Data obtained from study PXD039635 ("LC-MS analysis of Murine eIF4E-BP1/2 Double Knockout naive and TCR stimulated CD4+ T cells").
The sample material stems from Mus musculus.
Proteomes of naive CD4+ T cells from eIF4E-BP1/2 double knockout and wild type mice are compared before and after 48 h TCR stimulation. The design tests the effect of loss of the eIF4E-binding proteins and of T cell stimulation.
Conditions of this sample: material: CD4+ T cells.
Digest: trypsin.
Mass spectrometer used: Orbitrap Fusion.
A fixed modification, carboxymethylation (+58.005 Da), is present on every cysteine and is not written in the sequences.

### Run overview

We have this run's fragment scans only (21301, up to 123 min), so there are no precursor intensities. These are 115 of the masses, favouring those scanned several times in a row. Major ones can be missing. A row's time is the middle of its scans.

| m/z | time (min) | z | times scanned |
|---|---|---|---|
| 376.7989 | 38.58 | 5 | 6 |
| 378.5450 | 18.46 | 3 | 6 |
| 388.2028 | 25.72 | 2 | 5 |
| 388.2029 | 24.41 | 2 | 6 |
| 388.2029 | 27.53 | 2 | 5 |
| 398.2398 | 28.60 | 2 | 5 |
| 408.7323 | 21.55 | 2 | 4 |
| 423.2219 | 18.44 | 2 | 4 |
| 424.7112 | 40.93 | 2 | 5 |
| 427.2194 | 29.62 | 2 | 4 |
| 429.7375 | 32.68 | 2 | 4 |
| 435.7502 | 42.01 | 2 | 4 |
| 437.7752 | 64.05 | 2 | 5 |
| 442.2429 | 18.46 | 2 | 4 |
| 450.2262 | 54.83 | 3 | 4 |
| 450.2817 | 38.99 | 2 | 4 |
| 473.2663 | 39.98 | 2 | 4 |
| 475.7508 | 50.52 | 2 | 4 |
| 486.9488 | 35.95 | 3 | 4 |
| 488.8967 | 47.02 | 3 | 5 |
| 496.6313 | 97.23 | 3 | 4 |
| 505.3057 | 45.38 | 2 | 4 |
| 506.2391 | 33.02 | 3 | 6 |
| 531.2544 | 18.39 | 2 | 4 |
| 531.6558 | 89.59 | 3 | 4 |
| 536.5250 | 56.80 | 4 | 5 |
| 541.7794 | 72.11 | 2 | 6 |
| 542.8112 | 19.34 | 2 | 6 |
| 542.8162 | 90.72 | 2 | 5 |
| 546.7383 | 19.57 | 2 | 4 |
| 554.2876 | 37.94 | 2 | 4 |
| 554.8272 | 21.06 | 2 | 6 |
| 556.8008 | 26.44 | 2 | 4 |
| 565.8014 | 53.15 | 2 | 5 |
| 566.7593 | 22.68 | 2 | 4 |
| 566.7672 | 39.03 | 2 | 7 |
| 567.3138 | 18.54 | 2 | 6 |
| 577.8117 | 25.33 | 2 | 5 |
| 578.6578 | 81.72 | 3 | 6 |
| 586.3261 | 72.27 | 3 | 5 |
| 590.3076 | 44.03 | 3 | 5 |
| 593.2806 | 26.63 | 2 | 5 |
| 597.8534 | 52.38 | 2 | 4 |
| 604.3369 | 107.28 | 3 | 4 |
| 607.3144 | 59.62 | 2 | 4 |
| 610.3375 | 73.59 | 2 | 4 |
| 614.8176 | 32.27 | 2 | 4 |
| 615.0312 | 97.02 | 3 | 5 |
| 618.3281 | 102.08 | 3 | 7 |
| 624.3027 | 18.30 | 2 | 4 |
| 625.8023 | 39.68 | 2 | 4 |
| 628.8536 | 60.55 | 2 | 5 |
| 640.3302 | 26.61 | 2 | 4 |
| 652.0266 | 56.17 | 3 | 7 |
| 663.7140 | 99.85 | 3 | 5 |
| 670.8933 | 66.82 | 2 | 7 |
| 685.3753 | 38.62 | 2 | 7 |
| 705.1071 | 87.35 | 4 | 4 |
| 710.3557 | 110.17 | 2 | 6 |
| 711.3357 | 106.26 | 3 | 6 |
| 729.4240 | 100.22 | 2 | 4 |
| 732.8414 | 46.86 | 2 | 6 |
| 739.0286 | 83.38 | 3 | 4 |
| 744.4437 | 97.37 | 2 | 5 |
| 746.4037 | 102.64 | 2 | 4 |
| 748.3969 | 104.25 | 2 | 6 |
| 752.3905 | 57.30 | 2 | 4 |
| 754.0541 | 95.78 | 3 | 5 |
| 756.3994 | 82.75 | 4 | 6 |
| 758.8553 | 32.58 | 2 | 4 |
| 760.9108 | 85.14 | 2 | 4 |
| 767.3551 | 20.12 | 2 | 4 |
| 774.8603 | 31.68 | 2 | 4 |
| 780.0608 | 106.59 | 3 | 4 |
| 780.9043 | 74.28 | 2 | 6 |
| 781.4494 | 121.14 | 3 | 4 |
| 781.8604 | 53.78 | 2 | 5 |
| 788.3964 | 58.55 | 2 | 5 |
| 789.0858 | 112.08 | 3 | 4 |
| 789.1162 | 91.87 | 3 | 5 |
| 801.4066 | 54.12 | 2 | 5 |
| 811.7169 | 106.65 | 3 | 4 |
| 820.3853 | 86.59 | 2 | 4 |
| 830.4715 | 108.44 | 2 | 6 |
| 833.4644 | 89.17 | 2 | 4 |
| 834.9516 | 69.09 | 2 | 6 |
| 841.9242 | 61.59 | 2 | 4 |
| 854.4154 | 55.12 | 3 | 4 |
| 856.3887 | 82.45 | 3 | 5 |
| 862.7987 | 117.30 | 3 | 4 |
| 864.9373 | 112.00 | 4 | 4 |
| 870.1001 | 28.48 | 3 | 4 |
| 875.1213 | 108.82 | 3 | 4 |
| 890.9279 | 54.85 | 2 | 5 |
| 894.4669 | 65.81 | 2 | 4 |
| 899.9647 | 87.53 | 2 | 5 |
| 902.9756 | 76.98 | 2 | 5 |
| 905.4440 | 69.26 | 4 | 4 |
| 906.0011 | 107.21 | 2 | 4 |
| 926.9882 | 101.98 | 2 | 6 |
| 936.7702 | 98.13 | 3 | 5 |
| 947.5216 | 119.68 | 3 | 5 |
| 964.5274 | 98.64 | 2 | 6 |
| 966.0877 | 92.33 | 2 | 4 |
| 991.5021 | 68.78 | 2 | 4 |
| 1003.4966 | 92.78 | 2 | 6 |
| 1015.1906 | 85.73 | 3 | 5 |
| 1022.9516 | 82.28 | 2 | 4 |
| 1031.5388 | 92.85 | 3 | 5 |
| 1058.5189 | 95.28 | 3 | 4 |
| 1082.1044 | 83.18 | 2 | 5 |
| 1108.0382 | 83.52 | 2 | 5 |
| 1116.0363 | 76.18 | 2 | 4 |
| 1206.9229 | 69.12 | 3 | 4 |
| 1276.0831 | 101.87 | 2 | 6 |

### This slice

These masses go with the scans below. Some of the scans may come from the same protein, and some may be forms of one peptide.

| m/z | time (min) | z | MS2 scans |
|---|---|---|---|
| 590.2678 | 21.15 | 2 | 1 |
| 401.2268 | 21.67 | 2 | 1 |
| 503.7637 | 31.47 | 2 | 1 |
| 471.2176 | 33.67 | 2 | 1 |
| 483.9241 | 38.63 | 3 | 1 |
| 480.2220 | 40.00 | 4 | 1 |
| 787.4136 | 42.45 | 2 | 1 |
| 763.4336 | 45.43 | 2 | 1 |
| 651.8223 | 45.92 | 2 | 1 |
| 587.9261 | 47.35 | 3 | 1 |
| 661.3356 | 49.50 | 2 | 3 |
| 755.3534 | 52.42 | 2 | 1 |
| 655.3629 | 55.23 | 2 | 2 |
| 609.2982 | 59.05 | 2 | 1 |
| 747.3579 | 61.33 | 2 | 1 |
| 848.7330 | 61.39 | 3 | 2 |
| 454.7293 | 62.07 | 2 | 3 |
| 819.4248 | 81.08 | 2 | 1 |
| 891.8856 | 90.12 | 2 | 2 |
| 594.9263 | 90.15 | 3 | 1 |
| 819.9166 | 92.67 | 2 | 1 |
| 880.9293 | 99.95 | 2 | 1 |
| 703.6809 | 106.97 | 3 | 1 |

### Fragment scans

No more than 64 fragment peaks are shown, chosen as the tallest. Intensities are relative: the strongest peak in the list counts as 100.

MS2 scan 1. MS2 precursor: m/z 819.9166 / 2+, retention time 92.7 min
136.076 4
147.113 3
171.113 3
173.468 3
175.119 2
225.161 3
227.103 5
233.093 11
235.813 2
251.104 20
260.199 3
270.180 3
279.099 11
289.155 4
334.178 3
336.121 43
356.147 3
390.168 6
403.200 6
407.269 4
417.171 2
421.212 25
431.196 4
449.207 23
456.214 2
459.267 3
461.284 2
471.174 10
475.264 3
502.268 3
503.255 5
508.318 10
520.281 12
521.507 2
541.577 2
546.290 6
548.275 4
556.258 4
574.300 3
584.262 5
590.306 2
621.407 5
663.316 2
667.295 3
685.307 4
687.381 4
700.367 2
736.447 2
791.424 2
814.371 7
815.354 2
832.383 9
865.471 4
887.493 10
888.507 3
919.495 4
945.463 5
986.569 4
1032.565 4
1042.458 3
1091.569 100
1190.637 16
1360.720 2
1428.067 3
Candidate peptides:
  N[+0.9840]YGLVPEEDITFIK: 99%
Peak assignments: 147.113 -> y1+ | 260.199 -> y2+ | 407.269 -> y3+ | 508.318 -> y4+ | 621.407 -> y5+ | 865.471 -> y7+ | 1091.569 -> y9+ | 546.290 -> y9++ | 1190.637 -> y10+ | 279.099 -> b2+ | 336.121 -> b3+ | 449.207 -> b4+ | 548.275 -> b5+ | 431.196 -> b4-H2O+ | 251.104 -> a2+ | 421.212 -> a4+ | 520.281 -> a5+ | 171.113 -> int GL | 227.103 -> int PE | 334.178 -> int YGL | 356.147 -> int PEE | 471.174 -> int PEED | 584.262 -> int PEEDI | 685.307 -> int PEEDIT | 136.076 -> immonium Y

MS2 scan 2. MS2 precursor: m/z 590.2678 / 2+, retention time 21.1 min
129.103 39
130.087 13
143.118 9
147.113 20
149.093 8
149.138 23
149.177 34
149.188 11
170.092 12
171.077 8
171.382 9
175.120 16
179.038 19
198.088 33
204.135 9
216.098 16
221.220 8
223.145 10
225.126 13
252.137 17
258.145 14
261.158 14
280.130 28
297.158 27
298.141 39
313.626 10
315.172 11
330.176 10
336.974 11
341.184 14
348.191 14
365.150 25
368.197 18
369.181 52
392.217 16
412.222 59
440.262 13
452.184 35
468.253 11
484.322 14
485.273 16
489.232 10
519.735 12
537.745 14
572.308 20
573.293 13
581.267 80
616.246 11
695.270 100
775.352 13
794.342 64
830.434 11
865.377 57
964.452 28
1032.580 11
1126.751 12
Candidate peptides:
  QSVAVNESCGK: 99%
Peak assignments: 147.113 -> y1+ | 204.135 -> y2+ | 365.150 -> y3+ | 452.184 -> y4+ | 695.270 -> y6+ | 794.342 -> y7+ | 865.377 -> y8+ | 964.452 -> y9+ | 216.098 -> b2+ | 315.172 -> b3+ | 485.273 -> b5+ | 129.103 -> y1-H2O+ | 130.087 -> y1-NH3+ | 198.088 -> b2-H2O+ | 297.158 -> b3-H2O+ | 298.141 -> b3-NH3+ | 368.197 -> b4-H2O+ | 369.181 -> b4-NH3+ | 468.253 -> b5-NH3+ | 581.267 -> p-H2O++ | 258.145 -> int SVA

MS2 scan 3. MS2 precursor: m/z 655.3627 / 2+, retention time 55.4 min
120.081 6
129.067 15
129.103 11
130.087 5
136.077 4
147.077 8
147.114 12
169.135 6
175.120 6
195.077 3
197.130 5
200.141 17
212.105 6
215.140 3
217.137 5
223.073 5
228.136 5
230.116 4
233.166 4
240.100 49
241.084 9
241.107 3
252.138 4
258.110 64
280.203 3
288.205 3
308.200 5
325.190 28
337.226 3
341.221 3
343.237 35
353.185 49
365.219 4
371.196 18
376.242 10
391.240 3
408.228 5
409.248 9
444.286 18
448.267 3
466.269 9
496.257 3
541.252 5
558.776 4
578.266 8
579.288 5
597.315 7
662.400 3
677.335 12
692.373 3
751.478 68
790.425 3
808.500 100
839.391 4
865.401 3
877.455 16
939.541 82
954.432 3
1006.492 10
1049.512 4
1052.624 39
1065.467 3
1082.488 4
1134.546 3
Candidate peptides:
  EQIMGPPITPVK: 99%
Peak assignments: 147.114 -> y1+ | 343.237 -> y3+ | 444.286 -> y4+ | 751.478 -> y7+ | 376.242 -> y7++ | 808.500 -> y8+ | 939.541 -> y9+ | 1052.624 -> y10+ | 258.110 -> b2+ | 371.196 -> b3+ | 129.103 -> y1-H2O+ | 130.087 -> y1-NH3+ | 240.100 -> b2-H2O+ | 241.084 -> b2-NH3+ | 353.185 -> b3-H2O+ | 541.252 -> b5-H2O+ | 230.116 -> a2+ | 169.135 -> int PV-CO | 197.130 -> int PV | 215.140 -> int IT | 252.138 -> int GPP | 308.200 -> int PPI | 365.219 -> int GPPI | 409.248 -> int PPIT

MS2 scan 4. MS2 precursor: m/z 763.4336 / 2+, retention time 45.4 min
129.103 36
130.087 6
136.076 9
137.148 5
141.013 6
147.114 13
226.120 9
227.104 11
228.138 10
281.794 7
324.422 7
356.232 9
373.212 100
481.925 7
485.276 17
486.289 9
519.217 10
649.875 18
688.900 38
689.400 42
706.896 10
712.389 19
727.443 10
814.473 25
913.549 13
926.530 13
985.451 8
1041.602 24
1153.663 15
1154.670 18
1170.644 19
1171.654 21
Candidate peptides:
  INKEQVSQLLPEK: 99%
Peak assignments: 147.114 -> y1+ | 373.212 -> y3+ | 727.443 -> y6+ | 814.473 -> y7+ | 913.549 -> y8+ | 1041.602 -> y9+ | 1170.644 -> y10+ | 649.875 -> y11++ | 706.896 -> y12++ | 228.138 -> b2+ | 356.232 -> b3+ | 485.276 -> b4+ | 1153.663 -> b10+ | 129.103 -> y1-H2O+ | 130.087 -> y1-NH3+ | 227.104 -> int PE | 1154.670 -> b10+ iso1 | 1171.654 -> y10+ iso1

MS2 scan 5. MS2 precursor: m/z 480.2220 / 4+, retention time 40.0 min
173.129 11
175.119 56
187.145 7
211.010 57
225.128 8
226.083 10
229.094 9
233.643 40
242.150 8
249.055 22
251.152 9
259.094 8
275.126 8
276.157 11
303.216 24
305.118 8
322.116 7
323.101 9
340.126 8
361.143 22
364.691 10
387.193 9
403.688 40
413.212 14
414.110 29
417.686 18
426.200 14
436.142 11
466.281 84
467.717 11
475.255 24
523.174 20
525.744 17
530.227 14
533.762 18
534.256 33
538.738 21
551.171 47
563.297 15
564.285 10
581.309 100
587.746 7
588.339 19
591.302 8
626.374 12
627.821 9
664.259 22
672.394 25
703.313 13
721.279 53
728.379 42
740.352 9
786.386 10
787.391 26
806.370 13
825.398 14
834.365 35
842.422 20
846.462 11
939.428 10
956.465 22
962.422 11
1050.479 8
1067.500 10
Candidate peptides:
  DCHHLGIQNNFDYKR: 99%
Peak assignments: 175.119 -> y1+ | 303.216 -> y2+ | 466.281 -> y3+ | 233.643 -> y3++ | 581.309 -> y4+ | 728.379 -> y5+ | 364.691 -> y5++ | 842.422 -> y6+ | 956.465 -> y7+ | 627.821 -> y10++ | 414.110 -> b3+ | 551.171 -> b4+ | 664.259 -> b5+ | 721.279 -> b6+ | 361.143 -> b6++ | 834.365 -> b7+ | 417.686 -> b7++ | 962.422 -> b8+ | 538.738 -> b9++ | 225.128 -> y3-NH3++ | 563.297 -> y4-H2O+ | 564.285 -> y4-NH3+ | 825.398 -> y6-NH3+ | 1067.500 -> y8-NH3+ | 533.762 -> y8-H2O++ | 534.256 -> y8-NH3++ | 530.227 -> b9-NH3++ | 249.055 -> a2+ | 523.174 -> a4+ | 806.370 -> a7+ | 229.094 -> int NN | 242.150 -> int IQ | 251.152 -> int HL | 275.126 -> int HH | 436.142 -> int CHH

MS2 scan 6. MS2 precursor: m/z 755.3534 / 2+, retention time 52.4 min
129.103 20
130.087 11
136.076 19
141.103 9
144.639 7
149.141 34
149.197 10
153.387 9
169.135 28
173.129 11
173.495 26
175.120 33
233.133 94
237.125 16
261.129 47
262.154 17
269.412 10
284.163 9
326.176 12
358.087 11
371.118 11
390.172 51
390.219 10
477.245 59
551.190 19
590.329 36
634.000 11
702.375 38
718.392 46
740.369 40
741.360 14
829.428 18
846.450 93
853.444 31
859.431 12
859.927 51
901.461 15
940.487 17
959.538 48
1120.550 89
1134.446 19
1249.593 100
Candidate peptides:
  M[+15.9949]IECIQQLSQSR: 99%
Peak assignments: 175.120 -> y1+ | 262.154 -> y2+ | 390.219 -> y3+ | 477.245 -> y4+ | 590.329 -> y5+ | 718.392 -> y6+ | 846.450 -> y7+ | 959.538 -> y8+ | 1120.550 -> y9+ | 1249.593 -> y10+ | 261.129 -> b2+ | 390.172 -> b3+ | 551.190 -> b4+ | 829.428 -> y7-NH3+ | 326.176 -> b3-CH4SO+ | 233.133 -> a2+

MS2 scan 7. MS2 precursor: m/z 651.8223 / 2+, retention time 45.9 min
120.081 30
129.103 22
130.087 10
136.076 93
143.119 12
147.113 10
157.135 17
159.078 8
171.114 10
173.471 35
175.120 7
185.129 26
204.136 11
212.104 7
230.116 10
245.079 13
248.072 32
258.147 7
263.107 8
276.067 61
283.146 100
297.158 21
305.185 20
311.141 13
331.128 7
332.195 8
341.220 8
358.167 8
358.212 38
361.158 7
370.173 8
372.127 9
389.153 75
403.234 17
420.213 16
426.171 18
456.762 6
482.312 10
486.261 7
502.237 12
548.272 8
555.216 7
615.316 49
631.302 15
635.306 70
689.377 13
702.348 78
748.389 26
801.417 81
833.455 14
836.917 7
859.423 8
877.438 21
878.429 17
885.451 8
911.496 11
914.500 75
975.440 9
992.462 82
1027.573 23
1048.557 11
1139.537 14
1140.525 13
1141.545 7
Candidate peptides:
  NCIIVSPDAGGAK: 99%
Peak assignments: 147.113 -> y1+ | 332.195 -> y4+ | 403.234 -> y5+ | 615.316 -> y7+ | 702.348 -> y8+ | 801.417 -> y9+ | 914.500 -> y10+ | 276.067 -> b2+ | 389.153 -> b3+ | 502.237 -> b4+ | 129.103 -> y1-H2O+ | 130.087 -> y1-NH3+ | 258.147 -> y3-NH3+ | 372.127 -> b3-NH3+ | 248.072 -> a2+ | 361.158 -> a3+
Likely also present: YFDEISQDTGK/2 at m/z 651.80, with 204.136 -> y2+ | 305.185 -> y3+ | 311.141 -> b2+ | 420.213 -> y4+ | 426.171 -> b3+ | 548.272 -> y5+ | 555.216 -> b4+ | 635.306 -> y6+ | 748.389 -> y7+ | 877.438 -> y8+ | 992.462 -> y9+ | 1139.537 -> y10+

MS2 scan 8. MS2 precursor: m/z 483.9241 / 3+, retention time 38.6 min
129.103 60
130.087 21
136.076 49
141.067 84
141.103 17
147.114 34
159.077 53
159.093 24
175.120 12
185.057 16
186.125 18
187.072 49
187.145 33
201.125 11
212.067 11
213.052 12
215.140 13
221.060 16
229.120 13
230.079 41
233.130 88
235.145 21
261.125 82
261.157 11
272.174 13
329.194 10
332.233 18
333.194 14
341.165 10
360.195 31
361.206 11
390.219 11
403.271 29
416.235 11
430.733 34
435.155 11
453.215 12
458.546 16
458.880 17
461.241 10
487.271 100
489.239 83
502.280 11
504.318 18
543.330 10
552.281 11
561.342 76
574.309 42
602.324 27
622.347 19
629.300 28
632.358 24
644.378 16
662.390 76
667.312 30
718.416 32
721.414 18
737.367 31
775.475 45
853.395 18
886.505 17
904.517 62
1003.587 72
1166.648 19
Candidate peptides:
  ADPYVEITGTAGKK: 99%
Peak assignments: 147.114 -> y1+ | 332.233 -> y3+ | 403.271 -> y4+ | 504.318 -> y5+ | 561.342 -> y6+ | 662.390 -> y7+ | 775.475 -> y8+ | 904.517 -> y9+ | 1003.587 -> y10+ | 1166.648 -> y11+ | 632.358 -> y12++ | 187.072 -> b2+ | 129.103 -> y1-H2O+ | 130.087 -> y1-NH3+ | 543.330 -> y6-H2O+ | 644.378 -> y7-H2O+ | 886.505 -> y9-H2O+ | 159.077 -> a2+ | 360.195 -> int PYV | 489.239 -> int PYVE | 602.324 -> int PYVEI | 136.076 -> immonium Y

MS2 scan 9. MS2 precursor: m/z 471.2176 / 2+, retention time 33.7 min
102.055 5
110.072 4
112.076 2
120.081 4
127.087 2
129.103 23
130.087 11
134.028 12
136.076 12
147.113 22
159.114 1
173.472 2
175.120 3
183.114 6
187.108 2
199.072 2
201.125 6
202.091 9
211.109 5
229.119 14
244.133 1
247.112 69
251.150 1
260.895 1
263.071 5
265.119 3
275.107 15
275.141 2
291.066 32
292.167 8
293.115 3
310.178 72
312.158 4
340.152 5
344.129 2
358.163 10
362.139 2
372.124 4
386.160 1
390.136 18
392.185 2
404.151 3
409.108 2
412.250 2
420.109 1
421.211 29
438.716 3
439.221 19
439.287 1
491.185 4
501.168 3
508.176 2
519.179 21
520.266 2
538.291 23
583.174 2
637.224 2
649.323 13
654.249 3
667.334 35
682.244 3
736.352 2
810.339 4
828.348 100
Candidate peptides:
  ICEVEYK: 99%
Peak assignments: 147.113 -> y1+ | 310.178 -> y2+ | 439.221 -> y3+ | 538.291 -> y4+ | 667.334 -> y5+ | 828.348 -> y6+ | 275.107 -> b2+ | 404.151 -> b3+ | 129.103 -> y1-H2O+ | 130.087 -> y1-NH3+ | 292.167 -> y2-H2O+ | 421.211 -> y3-H2O+ | 649.323 -> y5-H2O+ | 810.339 -> y6-H2O+ | 247.112 -> a2+ | 201.125 -> int EV-CO | 211.109 -> int EV-H2O | 229.119 -> int EV | 263.071 -> int CE-CO | 265.119 -> int EY-CO | 291.066 -> int CE | 293.115 -> int EY | 340.152 -> int EVE-H2O | 358.163 -> int EVE | 372.124 -> int CEV-H2O | 390.136 -> int CEV | 392.185 -> int VEY | 519.179 -> int CEVE | 102.055 -> immonium E | 136.076 -> immonium Y

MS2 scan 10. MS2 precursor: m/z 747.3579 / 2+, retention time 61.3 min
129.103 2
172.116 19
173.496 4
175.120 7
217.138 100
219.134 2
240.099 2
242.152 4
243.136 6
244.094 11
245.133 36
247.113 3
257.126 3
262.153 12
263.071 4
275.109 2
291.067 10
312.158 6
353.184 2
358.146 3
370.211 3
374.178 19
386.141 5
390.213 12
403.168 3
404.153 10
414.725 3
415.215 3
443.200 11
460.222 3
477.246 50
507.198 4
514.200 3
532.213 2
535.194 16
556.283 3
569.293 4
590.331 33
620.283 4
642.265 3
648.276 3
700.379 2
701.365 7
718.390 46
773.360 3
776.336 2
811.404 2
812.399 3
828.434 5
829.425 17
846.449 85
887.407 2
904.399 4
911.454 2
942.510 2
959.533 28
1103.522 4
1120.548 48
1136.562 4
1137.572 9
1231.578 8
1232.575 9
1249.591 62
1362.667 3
Relative to scan 6, this peptide measures about 15.99 Da lighter. Shared peaks include that scan's y3+, y4+, y5+, y6+, y7+, y8+, y9+ and y10+. Moved by the same mass: scan 6's b2+ to 245.133, b3+ to 374.178, b4+ to 535.194.
Candidate peptides:
  MIECIQQLSQSR: 99%
Peak assignments: 175.120 -> y1+ | 262.153 -> y2+ | 390.213 -> y3+ | 477.246 -> y4+ | 590.331 -> y5+ | 718.390 -> y6+ | 846.449 -> y7+ | 959.533 -> y8+ | 1120.548 -> y9+ | 1249.591 -> y10+ | 1362.667 -> y11+ | 245.133 -> b2+ | 374.178 -> b3+ | 535.194 -> b4+ | 648.276 -> b5+ | 776.336 -> b6+ | 904.399 -> b7+ | 1232.575 -> b10+ | 460.222 -> y4-NH3+ | 700.379 -> y6-H2O+ | 701.365 -> y6-NH3+ | 828.434 -> y7-H2O+ | 829.425 -> y7-NH3+ | 414.725 -> y7-H2O++ | 415.215 -> y7-NH3++ | 942.510 -> y8-NH3+ | 1103.522 -> y9-NH3+ | 1231.578 -> y10-H2O+ | 217.138 -> a2+ | 507.198 -> a4+ | 620.283 -> a5+ | 242.152 -> int IQ | 243.136 -> int IE | 247.113 -> int CI-CO | 257.126 -> int QQ | 263.071 -> int EC-CO | 275.109 -> int CI | 291.067 -> int EC | 370.211 -> int IQQ | 386.141 -> int IEC-H2O | 403.168 -> int CIQ | 404.153 -> int IEC | 532.213 -> int ECIQ

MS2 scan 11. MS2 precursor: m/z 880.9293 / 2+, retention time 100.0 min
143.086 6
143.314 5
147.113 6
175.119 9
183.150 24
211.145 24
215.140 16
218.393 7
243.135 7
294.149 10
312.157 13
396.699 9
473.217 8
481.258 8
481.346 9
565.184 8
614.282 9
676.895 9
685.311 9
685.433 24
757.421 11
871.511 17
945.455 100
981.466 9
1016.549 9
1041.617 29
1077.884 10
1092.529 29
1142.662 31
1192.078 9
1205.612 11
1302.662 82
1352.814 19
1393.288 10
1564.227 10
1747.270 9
Candidate peptides:
  ELSEPLFPYSFFER: 90%
Peak assignments: 175.119 -> y1+ | 945.455 -> y7+ | 1092.529 -> y8+ | 1205.612 -> y9+ | 1302.662 -> y10+ | 243.135 -> b2+ | 312.157 -> b3-H2O+ | 215.140 -> a2+ | 183.150 -> int PL-CO | 211.145 -> int PL

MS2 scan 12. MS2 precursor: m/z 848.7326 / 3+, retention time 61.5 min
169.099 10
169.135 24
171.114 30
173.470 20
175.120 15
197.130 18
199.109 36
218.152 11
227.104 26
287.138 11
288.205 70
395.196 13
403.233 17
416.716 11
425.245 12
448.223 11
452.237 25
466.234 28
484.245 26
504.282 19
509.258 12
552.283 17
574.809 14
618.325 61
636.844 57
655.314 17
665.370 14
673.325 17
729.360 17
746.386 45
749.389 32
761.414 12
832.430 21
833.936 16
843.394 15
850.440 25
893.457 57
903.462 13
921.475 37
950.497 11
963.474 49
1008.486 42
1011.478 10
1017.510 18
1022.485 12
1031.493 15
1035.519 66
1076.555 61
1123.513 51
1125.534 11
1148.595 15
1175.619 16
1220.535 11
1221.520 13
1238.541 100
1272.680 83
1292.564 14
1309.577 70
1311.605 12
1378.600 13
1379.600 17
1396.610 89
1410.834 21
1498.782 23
Candidate peptides:
  TPPSTPPATANLSADDDFQNTDLR: 99%
Peak assignments: 175.120 -> y1+ | 288.205 -> y2+ | 403.233 -> y3+ | 504.282 -> y4+ | 618.325 -> y5+ | 746.386 -> y6+ | 893.457 -> y7+ | 1008.486 -> y8+ | 1123.513 -> y9+ | 1238.541 -> y10+ | 1309.577 -> y11+ | 1396.610 -> y12+ | 199.109 -> b2+ | 484.245 -> b5+ | 749.389 -> b8+ | 850.440 -> b9+ | 921.475 -> b10+ | 1035.519 -> b11+ | 1148.595 -> b12+ | 729.360 -> y6-NH3+ | 1220.535 -> y10-H2O+ | 1221.520 -> y10-NH3+ | 1378.600 -> y12-H2O+ | 466.234 -> b5-H2O+ | 832.430 -> b9-H2O+ | 903.462 -> b10-H2O+ | 1017.510 -> b11-H2O+ | 171.114 -> a2+ | 169.099 -> int PA | 287.138 -> int TAN | 552.283 -> int PPATAN | 1379.600 -> y12-H2O+ iso1

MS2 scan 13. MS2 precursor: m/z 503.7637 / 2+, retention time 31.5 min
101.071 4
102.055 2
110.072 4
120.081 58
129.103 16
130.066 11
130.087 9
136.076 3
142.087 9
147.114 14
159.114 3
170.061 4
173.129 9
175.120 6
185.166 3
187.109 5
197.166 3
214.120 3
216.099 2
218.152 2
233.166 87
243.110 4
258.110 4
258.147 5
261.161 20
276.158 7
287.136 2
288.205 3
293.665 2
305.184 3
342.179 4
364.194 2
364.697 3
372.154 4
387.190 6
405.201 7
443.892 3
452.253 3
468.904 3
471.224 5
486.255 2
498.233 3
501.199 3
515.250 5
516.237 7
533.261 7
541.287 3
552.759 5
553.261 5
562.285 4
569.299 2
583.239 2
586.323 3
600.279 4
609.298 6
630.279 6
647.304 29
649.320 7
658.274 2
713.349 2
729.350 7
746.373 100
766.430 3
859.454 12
Candidate peptides:
  FIVNQEEK: 99%
Peak assignments: 147.114 -> y1+ | 276.158 -> y2+ | 405.201 -> y3+ | 533.261 -> y4+ | 647.304 -> y5+ | 746.373 -> y6+ | 859.454 -> y7+ | 261.161 -> b2+ | 129.103 -> y1-H2O+ | 130.087 -> y1-NH3+ | 258.147 -> y2-H2O+ | 387.190 -> y3-H2O+ | 515.250 -> y4-H2O+ | 516.237 -> y4-NH3+ | 630.279 -> y5-NH3+ | 729.350 -> y6-NH3+ | 233.166 -> a2+ | 214.120 -> int VN | 243.110 -> int NQ | 258.110 -> int QE | 342.179 -> int VNQ | 372.154 -> int NQE | 471.224 -> int VNQE | 501.199 -> int NQEE | 101.071 -> immonium Q | 102.055 -> immonium E | 120.081 -> immonium F

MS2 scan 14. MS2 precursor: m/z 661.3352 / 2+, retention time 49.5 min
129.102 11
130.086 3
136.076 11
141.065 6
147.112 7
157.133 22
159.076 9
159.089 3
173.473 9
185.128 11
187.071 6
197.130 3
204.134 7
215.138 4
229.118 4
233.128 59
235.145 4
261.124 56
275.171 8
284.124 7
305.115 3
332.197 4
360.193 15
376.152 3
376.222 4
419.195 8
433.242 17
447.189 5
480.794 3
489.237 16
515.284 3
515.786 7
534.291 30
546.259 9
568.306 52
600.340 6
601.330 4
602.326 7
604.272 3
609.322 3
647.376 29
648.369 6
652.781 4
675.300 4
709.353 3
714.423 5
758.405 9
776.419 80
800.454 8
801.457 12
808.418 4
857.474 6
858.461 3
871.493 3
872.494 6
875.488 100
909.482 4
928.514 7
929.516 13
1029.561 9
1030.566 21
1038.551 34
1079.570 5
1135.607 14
Relative to scan 8, this peptide measures about 128.09 Da lighter. Shared peaks include scan 8's b2+ and y1+. Shifted by that mass: that scan's y3+ to 204.134 (y2+ here), y4+ to 275.171 (y3+ here), y5+ to 376.222 (y4+ here), y6+ to 433.242 (y5+ here), y7+ to 534.291 (y6+ here).
Candidate peptides:
  ADPYVEITGTAGK: 99%
Peak assignments: 147.112 -> y1+ | 204.134 -> y2+ | 275.171 -> y3+ | 376.222 -> y4+ | 433.242 -> y5+ | 534.291 -> y6+ | 647.376 -> y7+ | 776.419 -> y8+ | 875.488 -> y9+ | 1038.551 -> y10+ | 1135.607 -> y11+ | 568.306 -> y11++ | 187.071 -> b2+ | 284.124 -> b3+ | 447.189 -> b4+ | 546.259 -> b5+ | 675.300 -> b6+ | 129.102 -> y1-H2O+ | 130.086 -> y1-NH3+ | 758.405 -> y8-H2O+ | 857.474 -> y9-H2O+ | 858.461 -> y9-NH3+ | 159.076 -> a2+ | 419.195 -> a4+ | 197.130 -> int IT-H2O | 215.138 -> int IT | 229.118 -> int VE | 233.128 -> int PY-CO | 261.124 -> int PY | 360.193 -> int PYV | 376.152 -> int DPY | 489.237 -> int PYVE | 136.076 -> immonium Y

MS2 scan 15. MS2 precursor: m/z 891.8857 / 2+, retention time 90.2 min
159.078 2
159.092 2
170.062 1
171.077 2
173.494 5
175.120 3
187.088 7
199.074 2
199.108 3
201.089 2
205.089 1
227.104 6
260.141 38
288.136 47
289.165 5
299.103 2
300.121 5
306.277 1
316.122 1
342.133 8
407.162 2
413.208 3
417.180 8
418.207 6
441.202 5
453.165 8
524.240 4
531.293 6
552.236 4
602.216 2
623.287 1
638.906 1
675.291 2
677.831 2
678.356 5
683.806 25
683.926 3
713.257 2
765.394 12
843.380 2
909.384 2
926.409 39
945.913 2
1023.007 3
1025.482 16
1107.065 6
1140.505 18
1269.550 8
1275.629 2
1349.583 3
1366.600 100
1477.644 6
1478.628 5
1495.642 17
Candidate peptides:
  TWEPEDVCSFLENR: 99%
Peak assignments: 175.120 -> y1+ | 289.165 -> y2+ | 418.207 -> y3+ | 531.293 -> y4+ | 678.356 -> y5+ | 765.394 -> y6+ | 926.409 -> y7+ | 1025.482 -> y8+ | 1140.505 -> y9+ | 1269.550 -> y10+ | 1366.600 -> y11+ | 683.806 -> y11++ | 1495.642 -> y12+ | 288.136 -> b2+ | 417.180 -> b3+ | 909.384 -> y7-NH3+ | 1349.583 -> y11-NH3+ | 675.291 -> y11-NH3++ | 1477.644 -> y12-H2O+ | 1478.628 -> y12-NH3+ | 260.141 -> a2+ | 199.108 -> int EP-CO | 227.104 -> int EP | 342.133 -> int PED | 441.202 -> int PEDV | 602.216 -> int PEDVC | 159.092 -> immonium W

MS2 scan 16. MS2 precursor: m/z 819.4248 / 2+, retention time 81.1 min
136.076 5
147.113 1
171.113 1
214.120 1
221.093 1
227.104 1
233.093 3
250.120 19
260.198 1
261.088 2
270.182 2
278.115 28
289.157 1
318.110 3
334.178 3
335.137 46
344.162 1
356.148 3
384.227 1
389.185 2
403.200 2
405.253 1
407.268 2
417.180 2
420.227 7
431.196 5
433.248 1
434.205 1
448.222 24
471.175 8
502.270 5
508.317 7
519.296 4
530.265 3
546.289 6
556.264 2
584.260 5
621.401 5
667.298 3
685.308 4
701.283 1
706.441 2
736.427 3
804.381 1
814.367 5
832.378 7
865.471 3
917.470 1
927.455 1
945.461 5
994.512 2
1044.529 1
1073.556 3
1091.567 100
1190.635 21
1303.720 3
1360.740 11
Compared with scan 1, this peptide measures about 0.98 Da lighter. Recurring here: that scan's y2+, y3+, y4+, y5+, y7+, y9+, y9++ and y10+. Moved by the same mass: that scan's b2+ to 278.115, b3+ to 335.137, b4+ to 448.222.
Candidate peptides:
  NYGLVPEEDITFIK: 99%
Peak assignments: 147.113 -> y1+ | 260.198 -> y2+ | 407.268 -> y3+ | 508.317 -> y4+ | 621.401 -> y5+ | 736.427 -> y6+ | 865.471 -> y7+ | 994.512 -> y8+ | 1091.567 -> y9+ | 546.289 -> y9++ | 1190.635 -> y10+ | 1303.720 -> y11+ | 1360.740 -> y12+ | 278.115 -> b2+ | 335.137 -> b3+ | 448.222 -> b4+ | 1073.556 -> y9-H2O+ | 261.088 -> b2-NH3+ | 318.110 -> b3-NH3+ | 431.196 -> b4-NH3+ | 530.265 -> b5-NH3+ | 250.120 -> a2+ | 420.227 -> a4+ | 171.113 -> int GL | 221.093 -> int YG | 227.104 -> int PE | 270.182 -> int GLV | 334.178 -> int YGL | 356.148 -> int PEE | 433.248 -> int YGLV | 471.175 -> int PEED | 584.260 -> int PEEDI | 685.308 -> int PEEDIT | 136.076 -> immonium Y

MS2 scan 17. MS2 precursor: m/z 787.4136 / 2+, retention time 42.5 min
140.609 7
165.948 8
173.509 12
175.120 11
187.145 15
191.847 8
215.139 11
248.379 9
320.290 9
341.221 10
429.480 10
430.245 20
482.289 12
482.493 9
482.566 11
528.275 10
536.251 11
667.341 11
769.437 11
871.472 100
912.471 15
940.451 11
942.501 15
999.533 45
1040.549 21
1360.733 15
Candidate peptides:
  LSSSSLGAPSASVPASR: 90%
Peak assignments: 175.120 -> y1+ | 430.245 -> y4+ | 871.472 -> y9+ | 942.501 -> y10+ | 999.533 -> y11+

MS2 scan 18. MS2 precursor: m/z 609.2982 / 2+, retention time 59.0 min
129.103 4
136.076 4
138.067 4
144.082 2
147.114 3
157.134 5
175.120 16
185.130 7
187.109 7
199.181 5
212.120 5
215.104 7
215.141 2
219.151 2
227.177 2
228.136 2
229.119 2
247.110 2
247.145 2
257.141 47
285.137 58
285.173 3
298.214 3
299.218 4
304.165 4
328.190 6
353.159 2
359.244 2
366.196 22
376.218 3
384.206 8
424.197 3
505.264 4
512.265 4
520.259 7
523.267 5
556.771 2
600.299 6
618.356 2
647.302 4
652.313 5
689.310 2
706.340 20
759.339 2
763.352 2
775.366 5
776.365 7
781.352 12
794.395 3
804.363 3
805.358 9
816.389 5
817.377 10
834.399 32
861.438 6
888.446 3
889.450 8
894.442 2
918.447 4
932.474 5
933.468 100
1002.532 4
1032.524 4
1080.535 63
Candidate peptides:
  HFVQWCALR: 99%
Peak assignments: 175.120 -> y1+ | 359.244 -> y3+ | 520.259 -> y4+ | 706.340 -> y5+ | 834.399 -> y6+ | 933.468 -> y7+ | 1080.535 -> y8+ | 285.137 -> b2+ | 384.206 -> b3+ | 512.265 -> b4+ | 689.310 -> y5-NH3+ | 817.377 -> y6-NH3+ | 366.196 -> b3-H2O+ | 257.141 -> a2+ | 600.299 -> p-H2O++ | 157.134 -> int AL-CO | 185.130 -> int AL | 219.151 -> int FV-CO | 228.136 -> int VQ | 247.145 -> int FV
Likely also present: HSQAVEELADQLEQTK/3 at m/z 609.30, with 147.114 -> y1+ | 353.159 -> b3+ | 424.197 -> b4+ | 505.264 -> y4+ | 523.267 -> b5+ | 652.313 -> b6+ | 781.352 -> b7+ | 861.438 -> y7+ | 894.442 -> b8+ | 932.474 -> y8+

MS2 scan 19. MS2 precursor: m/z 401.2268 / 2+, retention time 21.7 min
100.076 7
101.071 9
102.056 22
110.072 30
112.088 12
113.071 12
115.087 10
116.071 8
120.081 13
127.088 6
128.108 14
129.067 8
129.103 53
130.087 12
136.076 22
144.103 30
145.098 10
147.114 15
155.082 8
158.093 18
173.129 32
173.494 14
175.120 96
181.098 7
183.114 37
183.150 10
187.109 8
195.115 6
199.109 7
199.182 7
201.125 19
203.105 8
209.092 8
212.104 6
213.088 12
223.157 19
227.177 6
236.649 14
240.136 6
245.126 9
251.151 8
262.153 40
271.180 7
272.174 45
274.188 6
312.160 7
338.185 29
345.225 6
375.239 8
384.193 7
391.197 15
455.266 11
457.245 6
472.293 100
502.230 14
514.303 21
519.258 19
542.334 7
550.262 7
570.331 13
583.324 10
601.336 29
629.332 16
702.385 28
Candidate peptides:
  VTEPISR: 99%
Peak assignments: 175.120 -> y1+ | 262.153 -> y2+ | 375.239 -> y3+ | 472.293 -> y4+ | 236.649 -> y4++ | 601.336 -> y5+ | 702.385 -> y6+ | 201.125 -> b2+ | 158.093 -> y1-NH3+ | 245.126 -> y2-NH3+ | 455.266 -> y4-NH3+ | 583.324 -> y5-H2O+ | 183.114 -> b2-H2O+ | 312.160 -> b3-H2O+ | 173.129 -> a2+ | 102.056 -> immonium E | 112.088 -> immonium R-NH3

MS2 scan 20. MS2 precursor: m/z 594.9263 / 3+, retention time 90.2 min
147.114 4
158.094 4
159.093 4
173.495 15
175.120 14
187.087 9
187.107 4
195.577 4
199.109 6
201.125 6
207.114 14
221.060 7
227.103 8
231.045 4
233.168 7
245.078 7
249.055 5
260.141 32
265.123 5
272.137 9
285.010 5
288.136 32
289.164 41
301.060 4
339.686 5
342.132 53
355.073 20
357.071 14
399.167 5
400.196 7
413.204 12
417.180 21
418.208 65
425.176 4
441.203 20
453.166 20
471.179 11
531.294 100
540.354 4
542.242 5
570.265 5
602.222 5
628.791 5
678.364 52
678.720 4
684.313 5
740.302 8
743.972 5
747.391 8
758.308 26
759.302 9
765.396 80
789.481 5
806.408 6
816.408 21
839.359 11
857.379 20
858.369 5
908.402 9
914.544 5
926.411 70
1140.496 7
Same neutral mass as scan 15, at another charge and at about the same time. Recurring here: scan 15's y1+, y2+, y3+, y4+, y5+, y6+, y7+ and y9+.
Candidate peptides:
  TWEPEDVCSFLENR: 99%
Peak assignments: 175.120 -> y1+ | 289.164 -> y2+ | 418.208 -> y3+ | 531.294 -> y4+ | 678.364 -> y5+ | 339.686 -> y5++ | 765.396 -> y6+ | 926.411 -> y7+ | 1140.496 -> y9+ | 288.136 -> b2+ | 417.180 -> b3+ | 758.308 -> b6+ | 857.379 -> b7+ | 158.094 -> y1-NH3+ | 272.137 -> y2-NH3+ | 400.196 -> y3-H2O+ | 747.391 -> y6-H2O+ | 908.402 -> y7-H2O+ | 399.167 -> b3-H2O+ | 740.302 -> b6-H2O+ | 839.359 -> b7-H2O+ | 260.141 -> a2+ | 199.109 -> int EP-CO | 221.060 -> int CS-CO | 227.103 -> int EP | 231.045 -> int CS-H2O | 245.078 -> int ED | 249.055 -> int CS | 342.132 -> int PED | 441.203 -> int PEDV | 471.179 -> int EPED | 602.222 -> int PEDVC | 159.093 -> immonium W

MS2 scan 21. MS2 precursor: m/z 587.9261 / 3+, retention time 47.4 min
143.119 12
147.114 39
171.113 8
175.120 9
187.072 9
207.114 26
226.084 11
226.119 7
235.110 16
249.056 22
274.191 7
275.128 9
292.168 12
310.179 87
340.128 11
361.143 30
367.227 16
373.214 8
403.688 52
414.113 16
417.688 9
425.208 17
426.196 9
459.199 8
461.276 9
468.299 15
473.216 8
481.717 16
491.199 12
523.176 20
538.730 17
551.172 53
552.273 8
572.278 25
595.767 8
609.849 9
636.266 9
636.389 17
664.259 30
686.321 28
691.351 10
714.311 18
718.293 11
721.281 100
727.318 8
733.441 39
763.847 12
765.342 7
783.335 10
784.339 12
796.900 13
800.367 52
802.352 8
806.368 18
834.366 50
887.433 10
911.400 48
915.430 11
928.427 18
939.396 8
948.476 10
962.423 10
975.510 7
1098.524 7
Compared with scan 5, this peptide measures about 156.10 Da lighter. Shared peaks include that scan's b3+, b4+, b5+, b6+, b6++, b7+, b7++ and b8+. Shifted by that mass: scan 5's y2+ to 147.114 (y1+ here), y3+ to 310.179 (y2+ here), y4+ to 425.208 (y3+ here), y5+ to 572.278 (y4+ here), y6+ to 686.321 (y5+ here).
Candidate peptides:
  DCHHLGIQNNFDYK: 99%
Peak assignments: 147.114 -> y1+ | 310.179 -> y2+ | 425.208 -> y3+ | 572.278 -> y4+ | 686.321 -> y5+ | 800.367 -> y6+ | 928.427 -> y7+ | 1098.524 -> y9+ | 414.113 -> b3+ | 551.172 -> b4+ | 664.259 -> b5+ | 721.281 -> b6+ | 361.143 -> b6++ | 834.366 -> b7+ | 417.688 -> b7++ | 962.423 -> b8+ | 481.717 -> b8++ | 595.767 -> b10++ | 292.168 -> y2-H2O+ | 783.335 -> y6-NH3+ | 911.400 -> y7-NH3+ | 718.293 -> b12-NH3++ | 249.056 -> a2+ | 523.176 -> a4+ | 636.266 -> a5+ | 806.368 -> a7+ | 143.119 -> int LG-CO | 171.113 -> int LG | 275.128 -> int HH

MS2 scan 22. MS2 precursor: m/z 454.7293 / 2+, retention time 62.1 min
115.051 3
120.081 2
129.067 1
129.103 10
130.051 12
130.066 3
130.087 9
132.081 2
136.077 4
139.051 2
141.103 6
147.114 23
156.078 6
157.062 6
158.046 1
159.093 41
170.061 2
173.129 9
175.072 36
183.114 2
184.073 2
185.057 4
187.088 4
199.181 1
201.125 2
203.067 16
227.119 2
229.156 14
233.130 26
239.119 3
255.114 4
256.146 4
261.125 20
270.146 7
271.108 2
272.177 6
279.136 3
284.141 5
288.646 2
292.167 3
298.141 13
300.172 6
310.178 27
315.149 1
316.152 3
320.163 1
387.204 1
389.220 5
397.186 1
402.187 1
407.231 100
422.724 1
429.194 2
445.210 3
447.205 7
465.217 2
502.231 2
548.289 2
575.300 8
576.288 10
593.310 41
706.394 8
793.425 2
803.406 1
Candidate peptides:
  DSLWPYK: 99%
Peak assignments: 147.114 -> y1+ | 310.178 -> y2+ | 407.231 -> y3+ | 593.310 -> y4+ | 706.394 -> y5+ | 793.425 -> y6+ | 203.067 -> b2+ | 316.152 -> b3+ | 502.231 -> b4+ | 129.103 -> y1-H2O+ | 130.087 -> y1-NH3+ | 292.167 -> y2-H2O+ | 389.220 -> y3-H2O+ | 575.300 -> y4-H2O+ | 576.288 -> y4-NH3+ | 288.646 -> y4-NH3++ | 185.057 -> b2-H2O+ | 298.141 -> b3-H2O+ | 175.072 -> a2+ | 173.129 -> int SL-CO | 183.114 -> int SL-H2O | 201.125 -> int SL | 233.130 -> int PY-CO | 256.146 -> int WP-CO | 261.125 -> int PY | 272.177 -> int LW-CO | 284.141 -> int WP | 300.172 -> int LW | 387.204 -> int SLW | 447.205 -> int WPY | 136.077 -> immonium Y | 159.093 -> immonium W

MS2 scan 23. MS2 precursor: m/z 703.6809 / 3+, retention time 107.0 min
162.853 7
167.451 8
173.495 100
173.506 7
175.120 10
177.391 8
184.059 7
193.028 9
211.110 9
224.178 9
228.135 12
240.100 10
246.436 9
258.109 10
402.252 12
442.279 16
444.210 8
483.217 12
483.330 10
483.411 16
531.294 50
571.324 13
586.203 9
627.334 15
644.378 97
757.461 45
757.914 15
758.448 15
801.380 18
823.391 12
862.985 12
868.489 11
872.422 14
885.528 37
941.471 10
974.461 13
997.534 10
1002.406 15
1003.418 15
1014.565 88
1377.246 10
Candidate peptides:
  INSCFSANTVEQIIENLR: 90%
Peak assignments: 175.120 -> y1+ | 402.252 -> y3+ | 531.294 -> y4+ | 644.378 -> y5+ | 757.461 -> y6+ | 885.528 -> y7+ | 1014.565 -> y8+ | 941.471 -> y16++ | 228.135 -> b2+ | 868.489 -> y7-NH3+ | 997.534 -> y8-NH3+ | 211.110 -> b2-NH3+ | 240.100 -> int EQ-H2O | 258.109 -> int EQ | 444.210 -> int NTVE

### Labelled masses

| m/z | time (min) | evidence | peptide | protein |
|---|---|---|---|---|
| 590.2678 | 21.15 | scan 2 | QSVAVNESCGK | Zyx |
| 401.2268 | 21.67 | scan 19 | VTEPISR | Arhgap15 |
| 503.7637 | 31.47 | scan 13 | FIVNQEEK | Arhgap15 |
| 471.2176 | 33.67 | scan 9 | ICEVEYK | Samhd1 |
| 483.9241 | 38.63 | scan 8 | ADPYVEITGTAGKK | Samhd1 |
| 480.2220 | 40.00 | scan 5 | DCHHLGIQNNFDYKR | Samhd1 |
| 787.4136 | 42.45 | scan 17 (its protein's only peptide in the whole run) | LSSSSLGAPSASVPASR | Tmc8 (rests on one peptide) |
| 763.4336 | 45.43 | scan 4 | INKEQVSQLLPEK | Samhd1 |
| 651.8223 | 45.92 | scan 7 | NCIIVSPDAGGAK | Prps2 |
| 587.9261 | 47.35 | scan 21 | DCHHLGIQNNFDYK | Samhd1 |
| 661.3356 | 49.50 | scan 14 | ADPYVEITGTAGK | Samhd1 |
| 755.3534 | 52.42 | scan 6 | M[+15.9949]IECIQQLSQSR | Samhd1 |
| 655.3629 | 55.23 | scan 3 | EQIMGPPITPVK | Samhd1 |
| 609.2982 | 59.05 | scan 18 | HFVQWCALR | Samhd1 |
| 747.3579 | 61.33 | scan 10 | MIECIQQLSQSR | Samhd1 |
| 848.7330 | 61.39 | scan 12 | TPPSTPPATANLSADDDFQNTDLR | Samhd1 |
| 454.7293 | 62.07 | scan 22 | DSLWPYK | Samhd1 |
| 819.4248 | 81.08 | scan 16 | NYGLVPEEDITFIK | Samhd1 |
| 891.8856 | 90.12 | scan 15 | TWEPEDVCSFLENR | Samhd1 |
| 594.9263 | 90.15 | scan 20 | TWEPEDVCSFLENR | Samhd1 |
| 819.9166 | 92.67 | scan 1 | N[+0.9840]YGLVPEEDITFIK | Samhd1 |
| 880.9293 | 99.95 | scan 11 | ELSEPLFPYSFFER | Arhgap15 |
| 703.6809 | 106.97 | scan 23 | INSCFSANTVEQIIENLR | Hibch |

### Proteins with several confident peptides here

- Scans 1, 3, 4, 5, 6, 8, 9, 10, 12, 14, 15, 16, 18, 20, 21 and 22: 13 peptides of Deoxynucleoside triphosphate triphosphohydrolase SAMHD1 (Samhd1, Q60710). These scans cover residues 52-89, 132-143, 288-320, 351-365, 372-378, 436-449, 574-586 and 610-618 of its 658 residues.
- Scans 11, 13 and 19: 3 peptides of Rho GTPase-activating protein 15 (Arhgap15, Q811M1). These scans cover residues 60-66, 336-343 and 367-380 of its 481 residues.